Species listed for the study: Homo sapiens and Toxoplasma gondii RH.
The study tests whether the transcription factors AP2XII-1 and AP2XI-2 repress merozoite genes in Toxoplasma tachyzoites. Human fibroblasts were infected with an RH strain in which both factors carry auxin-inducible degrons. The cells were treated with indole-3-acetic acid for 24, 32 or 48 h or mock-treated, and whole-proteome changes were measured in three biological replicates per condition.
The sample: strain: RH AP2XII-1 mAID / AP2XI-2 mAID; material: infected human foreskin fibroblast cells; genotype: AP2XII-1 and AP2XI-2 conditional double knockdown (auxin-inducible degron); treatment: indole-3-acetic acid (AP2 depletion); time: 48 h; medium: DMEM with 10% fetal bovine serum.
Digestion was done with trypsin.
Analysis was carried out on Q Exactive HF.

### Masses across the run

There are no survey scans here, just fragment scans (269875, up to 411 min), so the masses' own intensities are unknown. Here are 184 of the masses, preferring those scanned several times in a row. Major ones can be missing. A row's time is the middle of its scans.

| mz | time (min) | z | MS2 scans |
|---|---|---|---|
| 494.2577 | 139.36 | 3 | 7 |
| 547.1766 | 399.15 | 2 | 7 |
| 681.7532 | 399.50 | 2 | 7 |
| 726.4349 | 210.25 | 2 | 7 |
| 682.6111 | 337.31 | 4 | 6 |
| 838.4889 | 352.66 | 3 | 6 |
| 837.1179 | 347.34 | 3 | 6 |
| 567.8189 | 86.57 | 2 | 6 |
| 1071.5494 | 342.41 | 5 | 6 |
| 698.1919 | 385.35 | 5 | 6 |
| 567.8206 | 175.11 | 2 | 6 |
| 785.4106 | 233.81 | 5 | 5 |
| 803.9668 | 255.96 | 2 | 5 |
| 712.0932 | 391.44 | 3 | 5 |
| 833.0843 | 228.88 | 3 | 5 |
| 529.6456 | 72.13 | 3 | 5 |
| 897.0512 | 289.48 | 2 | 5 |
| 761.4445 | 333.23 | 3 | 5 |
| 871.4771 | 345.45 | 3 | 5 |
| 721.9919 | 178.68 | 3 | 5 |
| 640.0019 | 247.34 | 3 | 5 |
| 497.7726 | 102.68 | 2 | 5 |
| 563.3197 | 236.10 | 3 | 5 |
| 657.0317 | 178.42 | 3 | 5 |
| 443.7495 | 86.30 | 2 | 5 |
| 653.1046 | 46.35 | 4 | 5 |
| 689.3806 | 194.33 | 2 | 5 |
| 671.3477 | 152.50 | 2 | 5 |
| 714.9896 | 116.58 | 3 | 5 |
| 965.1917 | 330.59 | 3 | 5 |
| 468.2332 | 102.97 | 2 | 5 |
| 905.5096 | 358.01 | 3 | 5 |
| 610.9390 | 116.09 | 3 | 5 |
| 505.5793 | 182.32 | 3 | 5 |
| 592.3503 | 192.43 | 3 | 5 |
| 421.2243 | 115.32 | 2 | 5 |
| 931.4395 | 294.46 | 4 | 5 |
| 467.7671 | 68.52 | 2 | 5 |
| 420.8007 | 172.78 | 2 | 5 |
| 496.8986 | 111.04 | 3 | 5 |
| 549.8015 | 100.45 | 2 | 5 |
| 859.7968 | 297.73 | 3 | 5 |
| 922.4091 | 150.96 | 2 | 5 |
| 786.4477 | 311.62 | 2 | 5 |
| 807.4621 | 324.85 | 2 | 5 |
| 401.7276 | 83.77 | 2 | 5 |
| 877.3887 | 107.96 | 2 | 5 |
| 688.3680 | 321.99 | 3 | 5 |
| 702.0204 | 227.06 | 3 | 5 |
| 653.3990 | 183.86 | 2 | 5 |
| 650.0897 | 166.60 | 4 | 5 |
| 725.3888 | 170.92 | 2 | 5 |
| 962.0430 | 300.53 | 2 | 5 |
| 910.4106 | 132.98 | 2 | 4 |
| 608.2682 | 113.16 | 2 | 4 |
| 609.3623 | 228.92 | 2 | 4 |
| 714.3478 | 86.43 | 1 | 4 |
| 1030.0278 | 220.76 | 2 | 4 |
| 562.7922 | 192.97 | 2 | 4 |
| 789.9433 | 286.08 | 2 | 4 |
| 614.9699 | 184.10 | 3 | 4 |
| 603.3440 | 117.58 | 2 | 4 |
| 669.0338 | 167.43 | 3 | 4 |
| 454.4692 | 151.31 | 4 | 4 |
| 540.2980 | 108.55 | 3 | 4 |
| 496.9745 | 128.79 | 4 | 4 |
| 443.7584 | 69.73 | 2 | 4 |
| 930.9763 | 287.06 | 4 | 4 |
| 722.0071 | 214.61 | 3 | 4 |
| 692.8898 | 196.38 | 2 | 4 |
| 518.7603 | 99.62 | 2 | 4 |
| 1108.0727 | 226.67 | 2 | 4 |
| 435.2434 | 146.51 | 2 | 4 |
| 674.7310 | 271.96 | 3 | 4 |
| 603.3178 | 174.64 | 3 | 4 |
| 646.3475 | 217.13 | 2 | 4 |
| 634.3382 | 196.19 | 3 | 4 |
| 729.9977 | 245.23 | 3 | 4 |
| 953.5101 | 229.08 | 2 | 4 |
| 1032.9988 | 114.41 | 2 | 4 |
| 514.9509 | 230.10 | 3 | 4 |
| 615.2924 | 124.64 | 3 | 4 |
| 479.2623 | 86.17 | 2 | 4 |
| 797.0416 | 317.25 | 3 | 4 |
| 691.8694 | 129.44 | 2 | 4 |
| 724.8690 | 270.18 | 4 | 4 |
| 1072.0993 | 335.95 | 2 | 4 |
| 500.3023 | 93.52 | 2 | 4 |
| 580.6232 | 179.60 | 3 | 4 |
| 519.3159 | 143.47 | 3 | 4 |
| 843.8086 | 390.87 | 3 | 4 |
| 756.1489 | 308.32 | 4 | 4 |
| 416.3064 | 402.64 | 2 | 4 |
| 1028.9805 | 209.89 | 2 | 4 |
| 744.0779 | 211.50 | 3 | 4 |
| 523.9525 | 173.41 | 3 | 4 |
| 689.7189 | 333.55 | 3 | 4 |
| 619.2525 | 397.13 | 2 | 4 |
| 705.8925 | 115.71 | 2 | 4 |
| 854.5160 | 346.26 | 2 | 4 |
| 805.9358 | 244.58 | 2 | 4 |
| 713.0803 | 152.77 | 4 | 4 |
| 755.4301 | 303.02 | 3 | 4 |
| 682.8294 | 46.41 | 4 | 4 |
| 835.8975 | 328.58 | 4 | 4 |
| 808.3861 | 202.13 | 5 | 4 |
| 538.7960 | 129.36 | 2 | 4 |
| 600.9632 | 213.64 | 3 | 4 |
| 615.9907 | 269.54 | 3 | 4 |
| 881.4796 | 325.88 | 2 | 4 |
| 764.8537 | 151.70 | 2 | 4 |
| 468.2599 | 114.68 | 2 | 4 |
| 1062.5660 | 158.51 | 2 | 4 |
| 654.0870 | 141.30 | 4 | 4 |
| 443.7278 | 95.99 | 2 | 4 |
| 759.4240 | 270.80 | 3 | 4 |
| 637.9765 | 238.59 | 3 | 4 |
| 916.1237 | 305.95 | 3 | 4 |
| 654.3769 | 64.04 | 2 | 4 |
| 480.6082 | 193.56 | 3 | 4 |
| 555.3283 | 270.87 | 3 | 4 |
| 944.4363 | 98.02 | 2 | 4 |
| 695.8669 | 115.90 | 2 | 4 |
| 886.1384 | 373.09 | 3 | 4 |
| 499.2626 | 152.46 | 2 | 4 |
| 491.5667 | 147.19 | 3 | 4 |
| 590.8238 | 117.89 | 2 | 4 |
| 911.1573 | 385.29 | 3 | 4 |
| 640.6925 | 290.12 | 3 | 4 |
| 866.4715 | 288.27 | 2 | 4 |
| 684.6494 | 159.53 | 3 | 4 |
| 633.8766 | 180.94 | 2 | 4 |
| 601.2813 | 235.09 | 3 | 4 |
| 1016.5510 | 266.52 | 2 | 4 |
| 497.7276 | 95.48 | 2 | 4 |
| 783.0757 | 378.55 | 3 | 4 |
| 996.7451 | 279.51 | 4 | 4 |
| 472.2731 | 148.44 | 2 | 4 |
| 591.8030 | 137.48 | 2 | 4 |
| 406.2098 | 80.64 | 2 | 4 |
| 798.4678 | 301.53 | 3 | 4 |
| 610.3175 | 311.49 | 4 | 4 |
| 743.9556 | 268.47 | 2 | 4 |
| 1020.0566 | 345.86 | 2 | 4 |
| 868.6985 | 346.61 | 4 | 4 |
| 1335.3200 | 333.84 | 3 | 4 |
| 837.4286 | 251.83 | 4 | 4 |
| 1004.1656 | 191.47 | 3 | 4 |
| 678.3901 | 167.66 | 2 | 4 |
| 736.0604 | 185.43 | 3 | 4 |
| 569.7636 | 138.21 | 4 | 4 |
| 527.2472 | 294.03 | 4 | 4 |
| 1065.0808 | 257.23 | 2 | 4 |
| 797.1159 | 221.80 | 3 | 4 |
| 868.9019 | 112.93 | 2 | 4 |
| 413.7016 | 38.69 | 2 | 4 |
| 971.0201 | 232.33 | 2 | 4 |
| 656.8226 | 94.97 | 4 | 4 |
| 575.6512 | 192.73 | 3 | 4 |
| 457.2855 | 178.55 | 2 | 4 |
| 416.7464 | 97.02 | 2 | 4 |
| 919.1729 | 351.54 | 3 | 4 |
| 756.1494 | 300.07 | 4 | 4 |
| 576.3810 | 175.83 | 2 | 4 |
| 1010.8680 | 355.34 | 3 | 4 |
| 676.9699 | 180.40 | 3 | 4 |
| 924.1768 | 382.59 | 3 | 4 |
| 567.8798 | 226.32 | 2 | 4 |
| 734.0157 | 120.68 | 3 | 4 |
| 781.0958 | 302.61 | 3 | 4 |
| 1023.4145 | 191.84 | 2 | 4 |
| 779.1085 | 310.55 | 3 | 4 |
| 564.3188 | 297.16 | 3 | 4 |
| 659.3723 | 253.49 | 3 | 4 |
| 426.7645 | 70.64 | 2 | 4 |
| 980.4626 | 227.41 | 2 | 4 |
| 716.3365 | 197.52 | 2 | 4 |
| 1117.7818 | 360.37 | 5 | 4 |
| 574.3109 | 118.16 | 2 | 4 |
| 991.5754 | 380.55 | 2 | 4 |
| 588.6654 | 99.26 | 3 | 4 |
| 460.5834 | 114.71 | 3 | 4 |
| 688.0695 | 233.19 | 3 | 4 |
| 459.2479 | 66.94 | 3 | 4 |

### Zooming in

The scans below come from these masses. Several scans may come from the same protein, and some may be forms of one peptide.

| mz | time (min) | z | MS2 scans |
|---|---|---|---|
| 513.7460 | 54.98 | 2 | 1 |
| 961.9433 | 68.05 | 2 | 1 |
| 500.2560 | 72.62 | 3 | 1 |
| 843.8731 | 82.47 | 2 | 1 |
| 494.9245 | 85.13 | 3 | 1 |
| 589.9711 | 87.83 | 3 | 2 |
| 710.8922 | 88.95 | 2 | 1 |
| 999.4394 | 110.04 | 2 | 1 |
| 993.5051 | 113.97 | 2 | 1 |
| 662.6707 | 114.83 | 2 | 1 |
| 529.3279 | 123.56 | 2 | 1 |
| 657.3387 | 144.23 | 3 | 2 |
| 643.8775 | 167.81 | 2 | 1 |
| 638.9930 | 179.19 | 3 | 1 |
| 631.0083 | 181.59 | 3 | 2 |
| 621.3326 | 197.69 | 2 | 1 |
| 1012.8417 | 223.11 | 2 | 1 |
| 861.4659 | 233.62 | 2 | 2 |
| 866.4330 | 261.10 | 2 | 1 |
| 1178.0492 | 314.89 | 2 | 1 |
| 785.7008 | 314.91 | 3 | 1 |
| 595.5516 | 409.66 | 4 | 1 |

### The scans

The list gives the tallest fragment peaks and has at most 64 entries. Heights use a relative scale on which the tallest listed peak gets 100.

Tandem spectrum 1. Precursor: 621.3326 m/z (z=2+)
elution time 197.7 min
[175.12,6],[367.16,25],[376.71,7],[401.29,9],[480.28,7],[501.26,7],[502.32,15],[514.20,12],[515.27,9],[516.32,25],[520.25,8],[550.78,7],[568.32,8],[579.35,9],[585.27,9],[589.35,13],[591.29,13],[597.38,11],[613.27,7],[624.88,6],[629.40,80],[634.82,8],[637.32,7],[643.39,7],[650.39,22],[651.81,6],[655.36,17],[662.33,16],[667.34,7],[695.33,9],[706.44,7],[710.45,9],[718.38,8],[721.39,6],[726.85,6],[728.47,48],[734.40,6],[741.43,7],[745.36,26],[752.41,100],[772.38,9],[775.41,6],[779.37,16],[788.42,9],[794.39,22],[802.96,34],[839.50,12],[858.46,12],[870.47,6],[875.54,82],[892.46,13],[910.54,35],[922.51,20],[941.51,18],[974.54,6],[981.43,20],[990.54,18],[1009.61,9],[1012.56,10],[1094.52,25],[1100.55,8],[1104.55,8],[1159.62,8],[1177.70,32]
Peak annotations: 875.54 (y7); 629.40 (y5); 728.47 (y6); 516.32 (y4); 502.32 (y8^2); 514.20 (b4); 401.29 (y3); 585.27 (a5); 710.45 (y6-18); 613.27 (b5); 175.12 (y1)
Top hit: SC[Trioxidation]KFVLDLLR
How sure: 85%

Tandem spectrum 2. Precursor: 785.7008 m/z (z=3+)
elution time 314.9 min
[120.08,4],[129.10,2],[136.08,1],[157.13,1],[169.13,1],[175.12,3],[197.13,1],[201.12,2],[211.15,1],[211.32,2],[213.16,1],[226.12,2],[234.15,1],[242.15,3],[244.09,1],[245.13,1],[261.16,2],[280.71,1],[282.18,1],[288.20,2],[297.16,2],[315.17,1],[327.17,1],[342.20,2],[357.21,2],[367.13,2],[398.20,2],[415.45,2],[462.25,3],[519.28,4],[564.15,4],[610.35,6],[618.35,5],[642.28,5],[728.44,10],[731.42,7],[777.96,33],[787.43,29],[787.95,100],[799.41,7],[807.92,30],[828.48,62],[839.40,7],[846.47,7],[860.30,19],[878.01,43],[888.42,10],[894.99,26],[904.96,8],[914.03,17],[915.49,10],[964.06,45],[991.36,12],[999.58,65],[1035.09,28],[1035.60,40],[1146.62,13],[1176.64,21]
Peak annotations: 860.30 (b8); 991.36 (b9); 731.42 (y7); 618.35 (y6); 519.28 (y5); 120.08 (immonium F); 564.15 (b4); 462.25 (y4); 129.10 (y1-18); 357.21 (y7-18^2); 234.15 (y2)
Top hit: C[Carbamidomethyl]C[Carbamidomethyl]QDPAAGMLQSSFALVGDLSK
How sure: 90%

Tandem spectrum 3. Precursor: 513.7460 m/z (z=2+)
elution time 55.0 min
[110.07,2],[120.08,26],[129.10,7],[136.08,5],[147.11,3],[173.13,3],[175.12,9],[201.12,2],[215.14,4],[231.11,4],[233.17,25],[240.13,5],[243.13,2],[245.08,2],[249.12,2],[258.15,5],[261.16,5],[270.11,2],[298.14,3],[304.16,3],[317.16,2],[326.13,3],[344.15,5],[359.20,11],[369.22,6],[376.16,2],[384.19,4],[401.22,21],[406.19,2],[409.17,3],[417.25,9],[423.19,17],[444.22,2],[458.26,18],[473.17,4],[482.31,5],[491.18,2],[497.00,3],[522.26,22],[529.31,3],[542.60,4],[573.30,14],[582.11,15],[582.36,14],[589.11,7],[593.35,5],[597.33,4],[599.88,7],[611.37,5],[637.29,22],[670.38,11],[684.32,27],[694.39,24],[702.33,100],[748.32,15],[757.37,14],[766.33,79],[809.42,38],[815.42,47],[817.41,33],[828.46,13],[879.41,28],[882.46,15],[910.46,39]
Peak annotations: 702.33 (y6-64); 766.33 (y6); 815.42 (y7-64); 879.41 (y7); 120.08 (immonium F); 233.17 (a2); 522.26 (y4); 637.29 (y5); 458.26 (y4-64); 423.19 (y3); 748.32 (y6-18); 359.20 (y3-64); 129.10 (y1-18); 258.15 (y2-18); 261.16 (b2); 344.15 (EDV internal); 326.13 (EDV-18 internal); 147.11 (y1); 491.18 (EDVM[Oxidation] internal); 376.16 (VM[Oxidation]E internal)
Top hit: FLEDVM[Oxidation]EK
How sure: 99%

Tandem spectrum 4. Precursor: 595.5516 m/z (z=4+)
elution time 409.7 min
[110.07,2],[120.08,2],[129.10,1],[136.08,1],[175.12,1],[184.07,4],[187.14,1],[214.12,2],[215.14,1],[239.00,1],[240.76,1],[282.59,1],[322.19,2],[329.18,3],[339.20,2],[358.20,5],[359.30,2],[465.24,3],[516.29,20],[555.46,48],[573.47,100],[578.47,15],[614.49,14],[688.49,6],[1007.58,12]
Peak annotations: none
Top hit: none found

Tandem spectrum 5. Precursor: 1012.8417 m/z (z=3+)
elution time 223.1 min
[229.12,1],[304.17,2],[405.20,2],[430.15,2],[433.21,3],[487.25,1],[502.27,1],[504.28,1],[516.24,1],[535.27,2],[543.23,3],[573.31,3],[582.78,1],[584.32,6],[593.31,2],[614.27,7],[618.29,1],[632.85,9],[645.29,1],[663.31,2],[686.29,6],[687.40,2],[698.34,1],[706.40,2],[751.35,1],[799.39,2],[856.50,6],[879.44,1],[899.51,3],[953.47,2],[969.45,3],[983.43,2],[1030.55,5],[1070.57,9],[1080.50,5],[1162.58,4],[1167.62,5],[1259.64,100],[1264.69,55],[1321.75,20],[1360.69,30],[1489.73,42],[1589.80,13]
Peak annotations: 1264.69 (y11); 1360.69 (y24^2); 1070.57 (y9); 632.85 (y11^2); 584.32 (y10^2); 751.35 (b6); 618.29 (b11-18^2); 582.78 (b10-18^2)
Top hit: WQALHDTTQTAC[Carbamidomethyl]PFLPPPMQQAVQLR selected as M+2
How sure: 60%

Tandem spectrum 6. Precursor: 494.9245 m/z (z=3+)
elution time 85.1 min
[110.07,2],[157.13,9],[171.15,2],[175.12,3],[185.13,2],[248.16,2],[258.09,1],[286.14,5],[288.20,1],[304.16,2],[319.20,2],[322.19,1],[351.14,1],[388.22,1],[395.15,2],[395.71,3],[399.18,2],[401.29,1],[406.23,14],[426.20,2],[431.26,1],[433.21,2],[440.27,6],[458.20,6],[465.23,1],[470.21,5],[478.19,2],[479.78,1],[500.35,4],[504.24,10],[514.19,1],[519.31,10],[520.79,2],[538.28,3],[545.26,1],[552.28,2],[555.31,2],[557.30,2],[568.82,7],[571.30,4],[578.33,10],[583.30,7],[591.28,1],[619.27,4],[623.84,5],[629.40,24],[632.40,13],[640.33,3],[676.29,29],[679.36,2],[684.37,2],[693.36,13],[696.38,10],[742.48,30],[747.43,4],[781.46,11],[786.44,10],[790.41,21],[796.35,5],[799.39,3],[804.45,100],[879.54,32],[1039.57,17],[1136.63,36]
Peak annotations: 1136.63 (y9); 879.54 (y7); 742.48 (y6); 629.40 (y5); 1039.57 (y8); 568.82 (y9^2); 440.27 (y7^2); 623.84 (y10-18^2); 500.35 (y4); 175.12 (y1); 395.15 (PC[Carbamidomethyl]H internal); 110.07 (immonium H); 288.20 (y2); 401.29 (y3)
Top hit: MSQPC[Carbamidomethyl]HIEVILR
How sure: 99%

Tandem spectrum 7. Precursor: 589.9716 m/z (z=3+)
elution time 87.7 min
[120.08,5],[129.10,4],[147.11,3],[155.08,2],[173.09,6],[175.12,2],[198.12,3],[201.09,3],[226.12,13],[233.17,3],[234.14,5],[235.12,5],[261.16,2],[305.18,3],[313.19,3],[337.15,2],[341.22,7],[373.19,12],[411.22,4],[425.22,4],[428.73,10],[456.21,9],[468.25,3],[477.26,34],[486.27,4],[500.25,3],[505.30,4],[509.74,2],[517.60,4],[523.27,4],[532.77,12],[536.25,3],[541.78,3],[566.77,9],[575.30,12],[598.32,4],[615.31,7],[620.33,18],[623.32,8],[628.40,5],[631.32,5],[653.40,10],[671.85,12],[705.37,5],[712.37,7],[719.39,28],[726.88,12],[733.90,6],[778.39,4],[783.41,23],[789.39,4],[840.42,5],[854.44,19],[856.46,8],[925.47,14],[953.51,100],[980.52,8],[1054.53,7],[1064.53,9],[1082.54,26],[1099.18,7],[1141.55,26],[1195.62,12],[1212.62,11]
Peak annotations: 953.51 (y9); 477.26 (y9^2); 719.39 (y7); 1082.54 (y10); 620.33 (y6); 226.12 (PQ internal); 532.77 (y10-18^2); 1195.62 (y11); 373.19 (PQF internal); 671.85 (y12^2); 726.88 (y13-18^2); 428.73 (y8^2); 1064.53 (y10-18); 856.46 (y8); 615.31 (PQFIE internal); 712.37 (PQFIEP internal); 173.09 (a2); 840.42 (y15-17^2); 120.08 (immonium F); 234.14 (y2); 235.12 (PH internal); 129.10 (y1-18); 505.30 (y5); 523.27 (y14^3); 486.27 (PQFI internal); 598.32 (y11^2); 305.18 (y3); 233.17 (FI-28 internal); 468.25 (y9-18^2); 201.09 (b2); 147.11 (y1); 541.78 (y10^2); 536.25 (PHVDS internal); 198.12 (PQ-28 internal); 261.16 (FI internal)
Top hit: AEPQFIEPHVDSIASK
How sure: 99%

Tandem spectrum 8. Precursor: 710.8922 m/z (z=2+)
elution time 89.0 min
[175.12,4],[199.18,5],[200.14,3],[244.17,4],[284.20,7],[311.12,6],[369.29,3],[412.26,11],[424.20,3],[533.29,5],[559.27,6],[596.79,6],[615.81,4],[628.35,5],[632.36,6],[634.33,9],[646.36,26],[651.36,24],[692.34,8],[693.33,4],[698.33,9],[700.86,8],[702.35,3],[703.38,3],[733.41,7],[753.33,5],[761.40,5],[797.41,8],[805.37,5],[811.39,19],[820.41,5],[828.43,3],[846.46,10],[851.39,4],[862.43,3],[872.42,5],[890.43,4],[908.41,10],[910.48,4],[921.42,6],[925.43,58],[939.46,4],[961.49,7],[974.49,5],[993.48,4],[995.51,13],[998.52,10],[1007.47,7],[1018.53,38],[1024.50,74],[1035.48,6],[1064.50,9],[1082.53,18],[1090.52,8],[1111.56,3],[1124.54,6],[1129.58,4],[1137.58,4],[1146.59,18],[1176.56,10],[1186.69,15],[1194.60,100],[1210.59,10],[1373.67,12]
Peak annotations: 1194.60 (y10); 1024.50 (y8); 925.43 (y7); 651.36 (y5); 811.39 (y6); 908.41 (y7-17); 634.33 (y5-17); 1007.47 (y8-17); 284.20 (b3); 199.18 (a2); 1137.58 (y9); 175.12 (y1)
Top hit: LIGIVNC[Carbamidomethyl]PELHR
How sure: 99%
Probable co-eluting peptide: QVAEAYEVLSDAK, charge 2, m/z 711.86; its peaks: 533.29 (y5); 632.36 (y6); 761.40 (y7); 890.43 (b8); 995.51 (y9)

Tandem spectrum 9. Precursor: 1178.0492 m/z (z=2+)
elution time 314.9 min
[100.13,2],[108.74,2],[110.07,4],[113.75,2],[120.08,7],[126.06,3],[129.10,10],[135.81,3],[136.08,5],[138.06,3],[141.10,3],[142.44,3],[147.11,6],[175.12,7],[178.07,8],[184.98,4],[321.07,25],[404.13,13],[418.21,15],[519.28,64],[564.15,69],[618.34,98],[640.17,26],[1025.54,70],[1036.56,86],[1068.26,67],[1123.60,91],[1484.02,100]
Same neutral mass as scan 2, in a different charge state and at about the same time. The peaks in common include scan 2's b4, y5 and y6.
Peak annotations: 618.34 (y6); 1123.60 (y11); 1036.56 (y10); 564.15 (b4); 519.28 (y5); 321.07 (b2); 404.13 (C[Carbamidomethyl]QD internal); 120.08 (immonium F); 147.11 (y1)
Top hit: C[Carbamidomethyl]C[Carbamidomethyl]QDPAAGMLQSSFALVGDLSK
How sure: 90%

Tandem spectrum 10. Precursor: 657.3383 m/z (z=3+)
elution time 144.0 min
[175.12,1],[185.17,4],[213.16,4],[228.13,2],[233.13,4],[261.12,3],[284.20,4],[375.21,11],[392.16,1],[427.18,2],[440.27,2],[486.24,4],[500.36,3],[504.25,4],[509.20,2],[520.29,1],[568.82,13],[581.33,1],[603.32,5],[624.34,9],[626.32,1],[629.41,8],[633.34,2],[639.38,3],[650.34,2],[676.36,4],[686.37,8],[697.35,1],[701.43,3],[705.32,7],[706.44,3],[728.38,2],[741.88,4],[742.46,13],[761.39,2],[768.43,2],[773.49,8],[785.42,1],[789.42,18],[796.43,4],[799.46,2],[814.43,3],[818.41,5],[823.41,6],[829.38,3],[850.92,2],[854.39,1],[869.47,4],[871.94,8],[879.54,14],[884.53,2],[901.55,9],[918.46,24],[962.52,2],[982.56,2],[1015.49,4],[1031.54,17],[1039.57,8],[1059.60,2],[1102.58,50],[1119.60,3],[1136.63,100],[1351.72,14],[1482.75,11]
Compared with scan 6, the neutral mass is about 487.24 Da heavier. Recurring here: scan 6's y1, y4, y5, y7, y7^2, y8, y9 and y9^2.
Peak annotations: 1136.63 (y9); 1351.72 (y11); 879.54 (y7); 568.82 (y9^2); 1482.75 (y12); 624.34 (y10-17^2); 629.41 (y5); 1039.57 (y8); 871.94 (y14^2); 823.41 (y13^2); 741.88 (y12^2); 233.13 (PY-28 internal); 676.36 (y11^2); 261.12 (PY internal); 1119.60 (y9-17); 500.36 (y4); 440.27 (y7^2); 228.13 (b2); 520.29 (y8^2); 175.12 (y1); 392.16 (PYM internal)
Top hit: INPYMSQPC[Carbamidomethyl]HIEVILR
How sure: 99%
Probable co-eluting peptide: LVALESVVEPMK, charge 2, m/z 657.87; its peaks: 213.16 (b2); 284.20 (b3); 375.21 (y3); 504.25 (y4); 603.32 (y5); 789.42 (y7); 918.46 (y8); 1031.54 (y9); 1102.58 (y10)

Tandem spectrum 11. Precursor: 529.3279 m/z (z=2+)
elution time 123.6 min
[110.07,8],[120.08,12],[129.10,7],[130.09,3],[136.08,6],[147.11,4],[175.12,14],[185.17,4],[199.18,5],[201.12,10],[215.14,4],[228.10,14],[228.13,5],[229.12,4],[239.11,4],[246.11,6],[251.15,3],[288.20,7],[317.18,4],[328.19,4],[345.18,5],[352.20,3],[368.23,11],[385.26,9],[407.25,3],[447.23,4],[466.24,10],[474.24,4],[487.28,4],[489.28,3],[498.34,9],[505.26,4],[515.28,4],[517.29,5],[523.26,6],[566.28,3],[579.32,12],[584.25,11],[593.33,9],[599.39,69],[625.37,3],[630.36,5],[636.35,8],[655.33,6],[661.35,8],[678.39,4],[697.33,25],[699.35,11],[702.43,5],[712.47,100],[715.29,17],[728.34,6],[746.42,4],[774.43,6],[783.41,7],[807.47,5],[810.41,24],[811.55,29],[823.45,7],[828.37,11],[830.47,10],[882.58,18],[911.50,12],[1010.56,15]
Peak annotations: 712.47 (y6); 599.39 (y5); 811.55 (y7); 882.58 (y8); 228.10 (b3-18); 175.12 (y1); 368.23 (y3-17); 385.26 (y3); 498.34 (y4); 288.20 (y2); 246.11 (b3); 345.18 (b4); 317.18 (a4); 215.14 (IT internal)
Top hit: SSAVITLPLR selected as M+1
How sure: 99%

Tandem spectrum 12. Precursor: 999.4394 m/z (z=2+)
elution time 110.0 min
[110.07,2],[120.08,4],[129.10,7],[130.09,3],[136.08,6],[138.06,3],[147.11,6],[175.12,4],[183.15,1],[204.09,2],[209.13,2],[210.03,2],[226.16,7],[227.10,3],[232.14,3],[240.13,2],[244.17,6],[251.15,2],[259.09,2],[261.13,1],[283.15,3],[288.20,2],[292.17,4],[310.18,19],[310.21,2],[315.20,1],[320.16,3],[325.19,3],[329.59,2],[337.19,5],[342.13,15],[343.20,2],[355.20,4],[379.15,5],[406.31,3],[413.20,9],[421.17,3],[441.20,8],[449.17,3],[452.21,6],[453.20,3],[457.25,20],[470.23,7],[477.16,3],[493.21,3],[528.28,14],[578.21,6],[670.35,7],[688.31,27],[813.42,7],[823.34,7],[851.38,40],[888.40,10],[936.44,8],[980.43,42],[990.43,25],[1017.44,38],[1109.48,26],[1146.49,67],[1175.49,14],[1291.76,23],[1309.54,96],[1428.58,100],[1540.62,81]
Peak annotations: none
Top hit: unassigned

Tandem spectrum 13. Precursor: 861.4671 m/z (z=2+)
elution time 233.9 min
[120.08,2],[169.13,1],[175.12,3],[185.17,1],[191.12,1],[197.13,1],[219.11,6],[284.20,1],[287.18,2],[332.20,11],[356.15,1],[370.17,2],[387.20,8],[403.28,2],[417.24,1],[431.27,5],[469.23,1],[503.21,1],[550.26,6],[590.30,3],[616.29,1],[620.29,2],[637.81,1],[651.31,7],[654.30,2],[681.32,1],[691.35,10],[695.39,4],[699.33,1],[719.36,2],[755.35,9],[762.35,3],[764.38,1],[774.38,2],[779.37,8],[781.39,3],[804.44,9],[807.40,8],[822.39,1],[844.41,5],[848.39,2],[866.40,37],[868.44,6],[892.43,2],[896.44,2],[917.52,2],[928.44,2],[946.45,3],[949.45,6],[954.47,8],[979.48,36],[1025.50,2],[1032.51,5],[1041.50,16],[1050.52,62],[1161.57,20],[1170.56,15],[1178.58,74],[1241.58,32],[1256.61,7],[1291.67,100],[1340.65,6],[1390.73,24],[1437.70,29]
Peak annotations: 1291.67 (y11); 1178.58 (y10); 1050.52 (y9); 866.40 (y7); 979.48 (y8); 1390.73 (y12); 332.20 (b3); 779.37 (y6); 387.20 (y3); 651.31 (y5); 550.26 (y4); 219.11 (b2); 1032.51 (y9-18); 431.27 (b4); 175.12 (y1); 762.35 (y6-17); 848.39 (y7-18); 370.17 (y3-17); 120.08 (immonium F); 284.20 (ALV internal); 191.12 (a2)
Top hit: FALVLQALSQTYPDR
How sure: 99%

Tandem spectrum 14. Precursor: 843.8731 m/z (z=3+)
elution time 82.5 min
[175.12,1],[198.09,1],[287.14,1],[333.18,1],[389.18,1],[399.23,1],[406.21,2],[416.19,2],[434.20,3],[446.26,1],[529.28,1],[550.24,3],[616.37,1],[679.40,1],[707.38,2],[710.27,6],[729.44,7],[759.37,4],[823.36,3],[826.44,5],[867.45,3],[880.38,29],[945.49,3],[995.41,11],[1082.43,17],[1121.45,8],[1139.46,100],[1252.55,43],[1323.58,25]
Peak annotations: none
Top hit: no peptide assigned

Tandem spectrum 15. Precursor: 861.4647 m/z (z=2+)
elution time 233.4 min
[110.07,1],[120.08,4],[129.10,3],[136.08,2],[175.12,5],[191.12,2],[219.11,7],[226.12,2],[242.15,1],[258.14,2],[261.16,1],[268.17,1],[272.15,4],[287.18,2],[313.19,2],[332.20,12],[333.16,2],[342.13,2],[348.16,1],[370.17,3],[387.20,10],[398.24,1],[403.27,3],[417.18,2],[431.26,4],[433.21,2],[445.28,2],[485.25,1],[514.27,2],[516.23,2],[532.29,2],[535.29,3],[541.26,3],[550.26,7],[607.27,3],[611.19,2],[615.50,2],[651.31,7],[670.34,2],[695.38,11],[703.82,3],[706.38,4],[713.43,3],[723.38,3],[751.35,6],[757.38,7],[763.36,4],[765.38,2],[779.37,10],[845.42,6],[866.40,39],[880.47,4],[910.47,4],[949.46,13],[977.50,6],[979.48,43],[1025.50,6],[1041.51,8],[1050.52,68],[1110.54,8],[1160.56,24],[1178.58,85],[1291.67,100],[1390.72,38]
Same precursor as scan 13. Shared peaks include that scan's y5, y6, y7, y8, y9, y10, y11 and y12.
Peak annotations: 1291.67 (y11); 1178.58 (y10); 1050.52 (y9); 979.48 (y8); 866.40 (y7); 1390.72 (y12); 1160.56 (y10-18); 332.20 (b3); 779.37 (y6); 387.20 (y3); 651.31 (y5); 550.26 (y4); 219.11 (b2); 175.12 (y1); 120.08 (immonium F); 431.26 (b4); 403.27 (a4); 370.17 (y3-17); 136.08 (immonium Y); 191.12 (a2); 313.19 (LQA internal); 242.15 (LQ internal)
Top hit: FALVLQALSQTYPDR
How sure: 99%

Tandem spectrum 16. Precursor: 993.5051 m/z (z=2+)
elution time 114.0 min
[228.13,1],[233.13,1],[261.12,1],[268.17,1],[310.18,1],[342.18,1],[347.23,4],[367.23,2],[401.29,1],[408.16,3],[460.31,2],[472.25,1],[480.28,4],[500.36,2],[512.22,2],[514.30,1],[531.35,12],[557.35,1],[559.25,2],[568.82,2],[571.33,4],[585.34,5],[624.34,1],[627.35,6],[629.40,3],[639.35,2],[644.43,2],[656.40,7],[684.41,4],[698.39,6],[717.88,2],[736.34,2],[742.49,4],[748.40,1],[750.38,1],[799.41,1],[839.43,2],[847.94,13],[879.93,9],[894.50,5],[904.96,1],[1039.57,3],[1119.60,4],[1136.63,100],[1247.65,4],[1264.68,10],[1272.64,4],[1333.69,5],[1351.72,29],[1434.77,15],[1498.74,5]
Against scan 10, this peptide measures about 16.00 Da heavier. Shared peaks include that scan's b2, y4, y5, y8, y9, y9^2 and y11. Moved by the same mass, divided by the ion's charge: scan 10's y12 to 1498.74, y14^2 to 879.93.
Peak annotations: 1136.63 (y9); 1351.72 (y11); 847.94 (y14-64^2); 1264.68 (y10); 879.93 (y14^2); 1333.69 (y11-18); 1498.74 (y12); 742.49 (y6); 1247.65 (y10-17); 1119.60 (y9-17); 629.40 (y5); 1039.57 (y8); 408.16 (PYM[Oxidation] internal); 500.36 (y4); 736.34 (PC[Carbamidomethyl]HIEV internal); 568.82 (y9^2); 228.13 (b2); 233.13 (PY-28 internal); 401.29 (y3); 261.12 (PY internal); 624.34 (y10-17^2)
Top hit: INPYM[Oxidation]SQPC[Carbamidomethyl]HIEVILR
How sure: 99%

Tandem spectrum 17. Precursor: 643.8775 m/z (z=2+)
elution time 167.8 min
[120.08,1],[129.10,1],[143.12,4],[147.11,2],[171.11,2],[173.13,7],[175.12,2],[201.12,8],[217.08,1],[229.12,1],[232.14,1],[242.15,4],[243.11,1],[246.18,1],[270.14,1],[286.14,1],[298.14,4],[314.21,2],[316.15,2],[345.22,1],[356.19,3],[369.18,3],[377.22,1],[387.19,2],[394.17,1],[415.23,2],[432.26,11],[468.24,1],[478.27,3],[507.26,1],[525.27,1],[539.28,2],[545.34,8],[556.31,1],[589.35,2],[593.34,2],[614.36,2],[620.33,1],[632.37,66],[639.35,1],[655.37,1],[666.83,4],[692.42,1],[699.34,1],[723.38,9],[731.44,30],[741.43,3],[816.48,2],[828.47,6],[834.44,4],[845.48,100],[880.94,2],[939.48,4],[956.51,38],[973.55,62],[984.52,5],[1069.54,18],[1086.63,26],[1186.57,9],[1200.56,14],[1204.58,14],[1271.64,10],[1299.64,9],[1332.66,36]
Peak annotations: 845.48 (y8); 632.37 (y6); 973.55 (y9); 956.51 (y9-17); 731.44 (y7); 1086.63 (y10); 432.26 (y4); 545.34 (y5); 201.12 (b2); 173.13 (a2); 828.47 (y8-17); 242.15 (LQ internal); 143.12 (LG-28 internal); 478.27 (y9-18^2); 356.19 (LQN internal); 314.21 (b3); 614.36 (y6-18); 539.28 (b5-17); 171.11 (LG internal); 175.12 (y1); 415.23 (y4-17); 556.31 (b5); 232.14 (y2); 243.11 (QN internal); 345.22 (y3); 655.37 (b6)
Top hit: SLLQNVSISLGR
How sure: 99%

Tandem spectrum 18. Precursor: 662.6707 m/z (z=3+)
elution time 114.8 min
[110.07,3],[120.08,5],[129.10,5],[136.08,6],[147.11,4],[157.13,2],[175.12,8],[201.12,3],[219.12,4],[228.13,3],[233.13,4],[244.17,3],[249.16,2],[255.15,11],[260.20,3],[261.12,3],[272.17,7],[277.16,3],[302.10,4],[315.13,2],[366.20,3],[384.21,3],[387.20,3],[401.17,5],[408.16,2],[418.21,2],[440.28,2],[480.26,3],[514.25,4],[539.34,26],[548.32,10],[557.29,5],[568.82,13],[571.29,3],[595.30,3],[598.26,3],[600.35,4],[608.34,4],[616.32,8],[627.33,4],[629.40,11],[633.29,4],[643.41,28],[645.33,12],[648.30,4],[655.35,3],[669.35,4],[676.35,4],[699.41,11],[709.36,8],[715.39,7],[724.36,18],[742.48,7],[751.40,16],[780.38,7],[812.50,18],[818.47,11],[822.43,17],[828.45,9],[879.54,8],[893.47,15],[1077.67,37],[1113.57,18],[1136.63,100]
Same neutral mass as scan 16, in a different charge state. Recurring here: that scan's b2, y5, y6, y9 and y9^2.
Peak annotations: 1136.63 (y9); 568.82 (y9^2); 629.40 (y5); 175.12 (y1); 879.54 (y7); 742.48 (y6); 136.08 (immonium Y); 228.13 (b2); 110.07 (immonium H); 571.29 (b5-64); 408.16 (PYM[Oxidation] internal); 440.28 (y7^2)
Top hit: INPYM[Oxidation]SQPC[Carbamidomethyl]HIEVILR
How sure: 90%

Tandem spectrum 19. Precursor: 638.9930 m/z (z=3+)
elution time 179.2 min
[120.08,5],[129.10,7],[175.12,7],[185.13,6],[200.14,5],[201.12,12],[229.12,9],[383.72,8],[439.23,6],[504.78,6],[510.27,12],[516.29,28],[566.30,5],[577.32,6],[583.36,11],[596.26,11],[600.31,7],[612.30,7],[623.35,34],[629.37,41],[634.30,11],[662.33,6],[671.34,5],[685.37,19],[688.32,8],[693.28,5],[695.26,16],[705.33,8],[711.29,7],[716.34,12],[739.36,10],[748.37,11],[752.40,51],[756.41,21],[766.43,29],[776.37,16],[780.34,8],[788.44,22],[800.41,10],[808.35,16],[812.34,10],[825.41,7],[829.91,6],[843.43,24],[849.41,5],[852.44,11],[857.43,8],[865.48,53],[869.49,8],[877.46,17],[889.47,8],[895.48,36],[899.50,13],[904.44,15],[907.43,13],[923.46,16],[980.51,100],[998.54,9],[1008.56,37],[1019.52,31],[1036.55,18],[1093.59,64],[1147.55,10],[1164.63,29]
Peak annotations: 629.37 (y5); 1008.56 (y8); 895.48 (y7); 766.43 (y6); 516.29 (y4); 877.46 (y7-18); 808.35 (b7); 695.26 (b6); 780.34 (a7); 383.72 (y6^2); 175.12 (y1); 439.23 (y7-18^2); 504.78 (y8^2); 200.14 (a2)
Top hit: NLDVDNLVIEHIQVNR with an aluminium ion in place of three protons (+23.958 Da) (unlocalised)
How sure: 90%

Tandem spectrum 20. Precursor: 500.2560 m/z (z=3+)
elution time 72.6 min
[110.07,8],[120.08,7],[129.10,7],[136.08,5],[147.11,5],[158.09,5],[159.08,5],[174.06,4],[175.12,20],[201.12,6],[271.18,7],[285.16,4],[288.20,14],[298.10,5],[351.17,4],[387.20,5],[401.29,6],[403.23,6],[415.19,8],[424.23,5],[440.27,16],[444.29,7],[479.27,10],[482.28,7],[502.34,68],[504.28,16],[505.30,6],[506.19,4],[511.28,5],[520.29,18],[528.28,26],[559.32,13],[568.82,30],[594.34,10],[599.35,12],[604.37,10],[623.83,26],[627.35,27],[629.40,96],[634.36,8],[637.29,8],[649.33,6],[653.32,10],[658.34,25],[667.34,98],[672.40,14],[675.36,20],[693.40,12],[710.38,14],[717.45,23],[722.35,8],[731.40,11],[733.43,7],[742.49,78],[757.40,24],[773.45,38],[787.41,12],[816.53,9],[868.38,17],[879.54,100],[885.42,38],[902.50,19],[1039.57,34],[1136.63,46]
Relative to scan 6, this peptide measures about 15.99 Da heavier. Shared peaks include scan 6's y3, y5, y6, y7, y7^2, y8, y9 and y9^2.
Peak annotations: 879.54 (y7); 629.40 (y5); 742.49 (y6); 1136.63 (y9); 1039.57 (y8); 568.82 (y9^2); 175.12 (y1); 520.29 (y8^2); 440.27 (y7^2); 288.20 (y2); 110.07 (immonium H); 271.18 (y2-17); 401.29 (y3); 158.09 (y1-17); 298.10 (C[Carbamidomethyl]H internal)
Top hit: M[Oxidation]SQPC[Carbamidomethyl]HIEVILR
How sure: 99%

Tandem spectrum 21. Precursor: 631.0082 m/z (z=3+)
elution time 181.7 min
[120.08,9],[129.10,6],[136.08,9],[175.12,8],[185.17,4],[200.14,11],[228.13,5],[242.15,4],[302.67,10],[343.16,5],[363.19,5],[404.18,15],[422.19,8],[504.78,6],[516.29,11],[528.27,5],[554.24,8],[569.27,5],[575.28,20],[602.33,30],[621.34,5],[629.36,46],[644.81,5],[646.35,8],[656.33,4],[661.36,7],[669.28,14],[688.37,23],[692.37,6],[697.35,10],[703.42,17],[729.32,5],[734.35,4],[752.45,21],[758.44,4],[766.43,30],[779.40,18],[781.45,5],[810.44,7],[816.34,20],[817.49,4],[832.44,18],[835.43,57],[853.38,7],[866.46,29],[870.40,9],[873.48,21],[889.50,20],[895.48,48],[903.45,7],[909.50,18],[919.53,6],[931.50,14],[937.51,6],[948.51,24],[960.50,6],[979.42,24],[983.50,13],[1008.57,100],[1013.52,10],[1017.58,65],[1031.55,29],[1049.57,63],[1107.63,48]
Relative to scan 19, the neutral mass is about 23.95 Da lighter. Recurring here: that scan's y1, y4, y6, y7, y8 and y8^2.
Peak annotations: 1008.57 (y8); 1107.63 (y9); 895.48 (y7); 766.43 (y6); 688.37 (b12^2); 832.44 (y14^2); 200.14 (a2); 516.29 (y4); 175.12 (y1); 504.78 (y8^2); 343.16 (b3); 228.13 (b2)
Top hit: NLDVDNLVIEHIQVNR
How sure: 99%

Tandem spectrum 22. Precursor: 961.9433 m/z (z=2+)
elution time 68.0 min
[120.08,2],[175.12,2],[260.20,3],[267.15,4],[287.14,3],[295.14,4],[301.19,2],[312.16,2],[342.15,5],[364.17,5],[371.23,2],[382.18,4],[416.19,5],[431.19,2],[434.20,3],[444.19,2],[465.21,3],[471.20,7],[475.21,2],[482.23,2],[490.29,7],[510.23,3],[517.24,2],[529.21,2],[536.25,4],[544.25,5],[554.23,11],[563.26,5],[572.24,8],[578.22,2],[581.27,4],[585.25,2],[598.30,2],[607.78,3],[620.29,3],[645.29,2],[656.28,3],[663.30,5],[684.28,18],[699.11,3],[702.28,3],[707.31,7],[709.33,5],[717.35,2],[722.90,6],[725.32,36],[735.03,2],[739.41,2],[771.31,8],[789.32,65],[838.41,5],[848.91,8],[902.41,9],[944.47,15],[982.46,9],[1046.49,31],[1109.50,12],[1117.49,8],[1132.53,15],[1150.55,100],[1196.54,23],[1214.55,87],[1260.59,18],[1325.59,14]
Peak annotations: 1150.55 (y12-64); 1214.55 (y12); 789.32 (y7); 725.32 (y7-64); 1196.54 (y12-18); 684.28 (PNM[Oxidation]STH internal); 1325.59 (y13-17); 902.41 (y8); 982.46 (y10-64); 1117.49 (y11); 771.31 (y7-18); 709.33 (b7); 364.17 (b3-18); 838.41 (y8-64); 563.26 (b6-18); 663.30 (y13-17^2); 295.14 (b2); 581.27 (b6); 382.18 (b3); 267.15 (a2); 287.14 (SAGA internal); 510.23 (b5); 607.78 (y12^2); 578.22 (y5); 120.08 (immonium F); 431.19 (y4)
Top hit: FFSAGAQPAGSLPNM[Oxidation]STHS
How sure: 99%

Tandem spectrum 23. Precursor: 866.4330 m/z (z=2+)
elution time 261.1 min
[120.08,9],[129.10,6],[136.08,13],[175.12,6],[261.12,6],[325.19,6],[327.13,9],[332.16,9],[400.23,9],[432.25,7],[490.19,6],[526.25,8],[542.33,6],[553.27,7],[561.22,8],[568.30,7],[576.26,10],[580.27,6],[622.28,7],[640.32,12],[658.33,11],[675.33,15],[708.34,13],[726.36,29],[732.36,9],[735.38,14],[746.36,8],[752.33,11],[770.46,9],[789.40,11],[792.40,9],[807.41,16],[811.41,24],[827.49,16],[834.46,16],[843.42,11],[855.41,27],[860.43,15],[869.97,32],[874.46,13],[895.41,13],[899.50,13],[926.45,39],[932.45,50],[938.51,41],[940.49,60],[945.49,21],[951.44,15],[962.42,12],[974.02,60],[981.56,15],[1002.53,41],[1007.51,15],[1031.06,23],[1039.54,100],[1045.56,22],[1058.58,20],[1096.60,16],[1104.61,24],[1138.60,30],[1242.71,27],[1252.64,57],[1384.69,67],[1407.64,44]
Peak annotations: 1039.54 (y9); 1252.64 (y11); 926.45 (y8); 1138.60 (y10); 726.36 (y6); 855.41 (y7); 136.08 (immonium Y); 576.26 (b5-17); 120.08 (immonium F); 332.16 (b3); 526.25 (y4); 129.10 (y1-18)
Top hit: VMTFNVLAESLTDYK selected as M+1
How sure: 85%
Close rivals: VMTFN[Deamidated]VLAESLTDYK 5%

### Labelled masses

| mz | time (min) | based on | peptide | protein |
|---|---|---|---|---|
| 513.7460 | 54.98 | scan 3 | FLEDVM[Oxidation]EK | 60S ribosomal protein L17, putative (B9Q363) |
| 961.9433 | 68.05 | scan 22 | FFSAGAQPAGSLPNM[Oxidation]STHS | HEAT repeat-containing protein (A0A7J6JY53) |
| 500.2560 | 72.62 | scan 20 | M[Oxidation]SQPC[Carbamidomethyl]HIEVILR | 60S ribosomal protein L17, putative (B9Q363) |
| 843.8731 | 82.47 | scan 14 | unassigned | - |
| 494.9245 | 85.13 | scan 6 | MSQPC[Carbamidomethyl]HIEVILR | 60S ribosomal protein L17, putative (B9Q363) |
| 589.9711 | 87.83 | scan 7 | AEPQFIEPHVDSIASK | HEAT repeat-containing protein (A0A7J6JY53) |
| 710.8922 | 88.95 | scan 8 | LIGIVNC[Carbamidomethyl]PELHR | HEAT repeat-containing protein (A0A7J6JY53) |
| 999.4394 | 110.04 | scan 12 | unassigned | - |
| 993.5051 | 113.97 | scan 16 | INPYM[Oxidation]SQPC[Carbamidomethyl]HIEVILR | 60S ribosomal protein L17, putative (B9Q363) |
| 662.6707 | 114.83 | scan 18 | INPYM[Oxidation]SQPC[Carbamidomethyl]HIEVILR | 60S ribosomal protein L17, putative (B9Q363) |
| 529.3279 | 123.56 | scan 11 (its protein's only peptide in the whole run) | SSAVITLPLR selected as M+1 | Endonuclease/exonuclease/phosphatase domain-containing protein (V4YYI4) (rests on one peptide) |
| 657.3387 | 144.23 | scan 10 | INPYMSQPC[Carbamidomethyl]HIEVILR | 60S ribosomal protein L17, putative (B9Q363) |
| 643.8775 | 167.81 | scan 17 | SLLQNVSISLGR | HEAT repeat-containing protein (A0A7J6JY53) |
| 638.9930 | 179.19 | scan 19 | NLDVDNLVIEHIQVNR, carrying an aluminium ion in place of three protons (+23.958 Da) at an undetermined site | 60S ribosomal protein L17, putative (B9Q363) |
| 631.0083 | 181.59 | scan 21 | NLDVDNLVIEHIQVNR | 60S ribosomal protein L17, putative (B9Q363) |
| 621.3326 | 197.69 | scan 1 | SC[Trioxidation]KFVLDLLR | 60S ribosomal protein L17, putative (B9Q363) |
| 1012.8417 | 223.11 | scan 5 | WQALHDTTQTAC[Carbamidomethyl]PFLPPPMQQAVQLR selected as M+2 (uncertain) | HEAT repeat-containing protein (A0A7J6JY53), if the peptide is right |
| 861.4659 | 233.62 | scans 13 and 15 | FALVLQALSQTYPDR | HEAT repeat-containing protein (A0A7J6JY53) |
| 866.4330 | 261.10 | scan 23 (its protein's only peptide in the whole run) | VMTFNVLAESLTDYK selected as M+1 | Endonuclease/exonuclease/phosphatase domain-containing protein (V4YYI4) (rests on one peptide) |
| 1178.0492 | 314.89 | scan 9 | C[Carbamidomethyl]C[Carbamidomethyl]QDPAAGMLQSSFALVGDLSK | HEAT repeat-containing protein (A0A7J6JY53) |
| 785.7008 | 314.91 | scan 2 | C[Carbamidomethyl]C[Carbamidomethyl]QDPAAGMLQSSFALVGDLSK | HEAT repeat-containing protein (A0A7J6JY53) |
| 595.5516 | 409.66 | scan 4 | unassigned | - |

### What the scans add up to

- Scans 1, 3, 6, 10, 16, 18, 19, 20 and 21: 5 peptides of 60S ribosomal protein L17, putative (BN1205_105210, B9Q363, Toxoplasma gondii). These scans cover residues 53-60, 93-102, 112-127 and 142-157 of its 195 residues.
- Scans 2, 7, 8, 9, 13, 15, 17 and 22: 6 peptides of HEAT repeat-containing protein (TGRH88_056000, A0A7J6JY53, Toxoplasma gondii). These scans cover residues 772-793, 836-875, 951-965 and 992-1010 of its 1010 residues. Scan 5 may belong here too.
- Scans 11 and 23: 2 peptides of Endonuclease/exonuclease/phosphatase domain-containing protein (BN1205_044820, V4YYI4, Toxoplasma gondii). These scans cover residues 476-490 and 1016-1025 of its 1132 residues.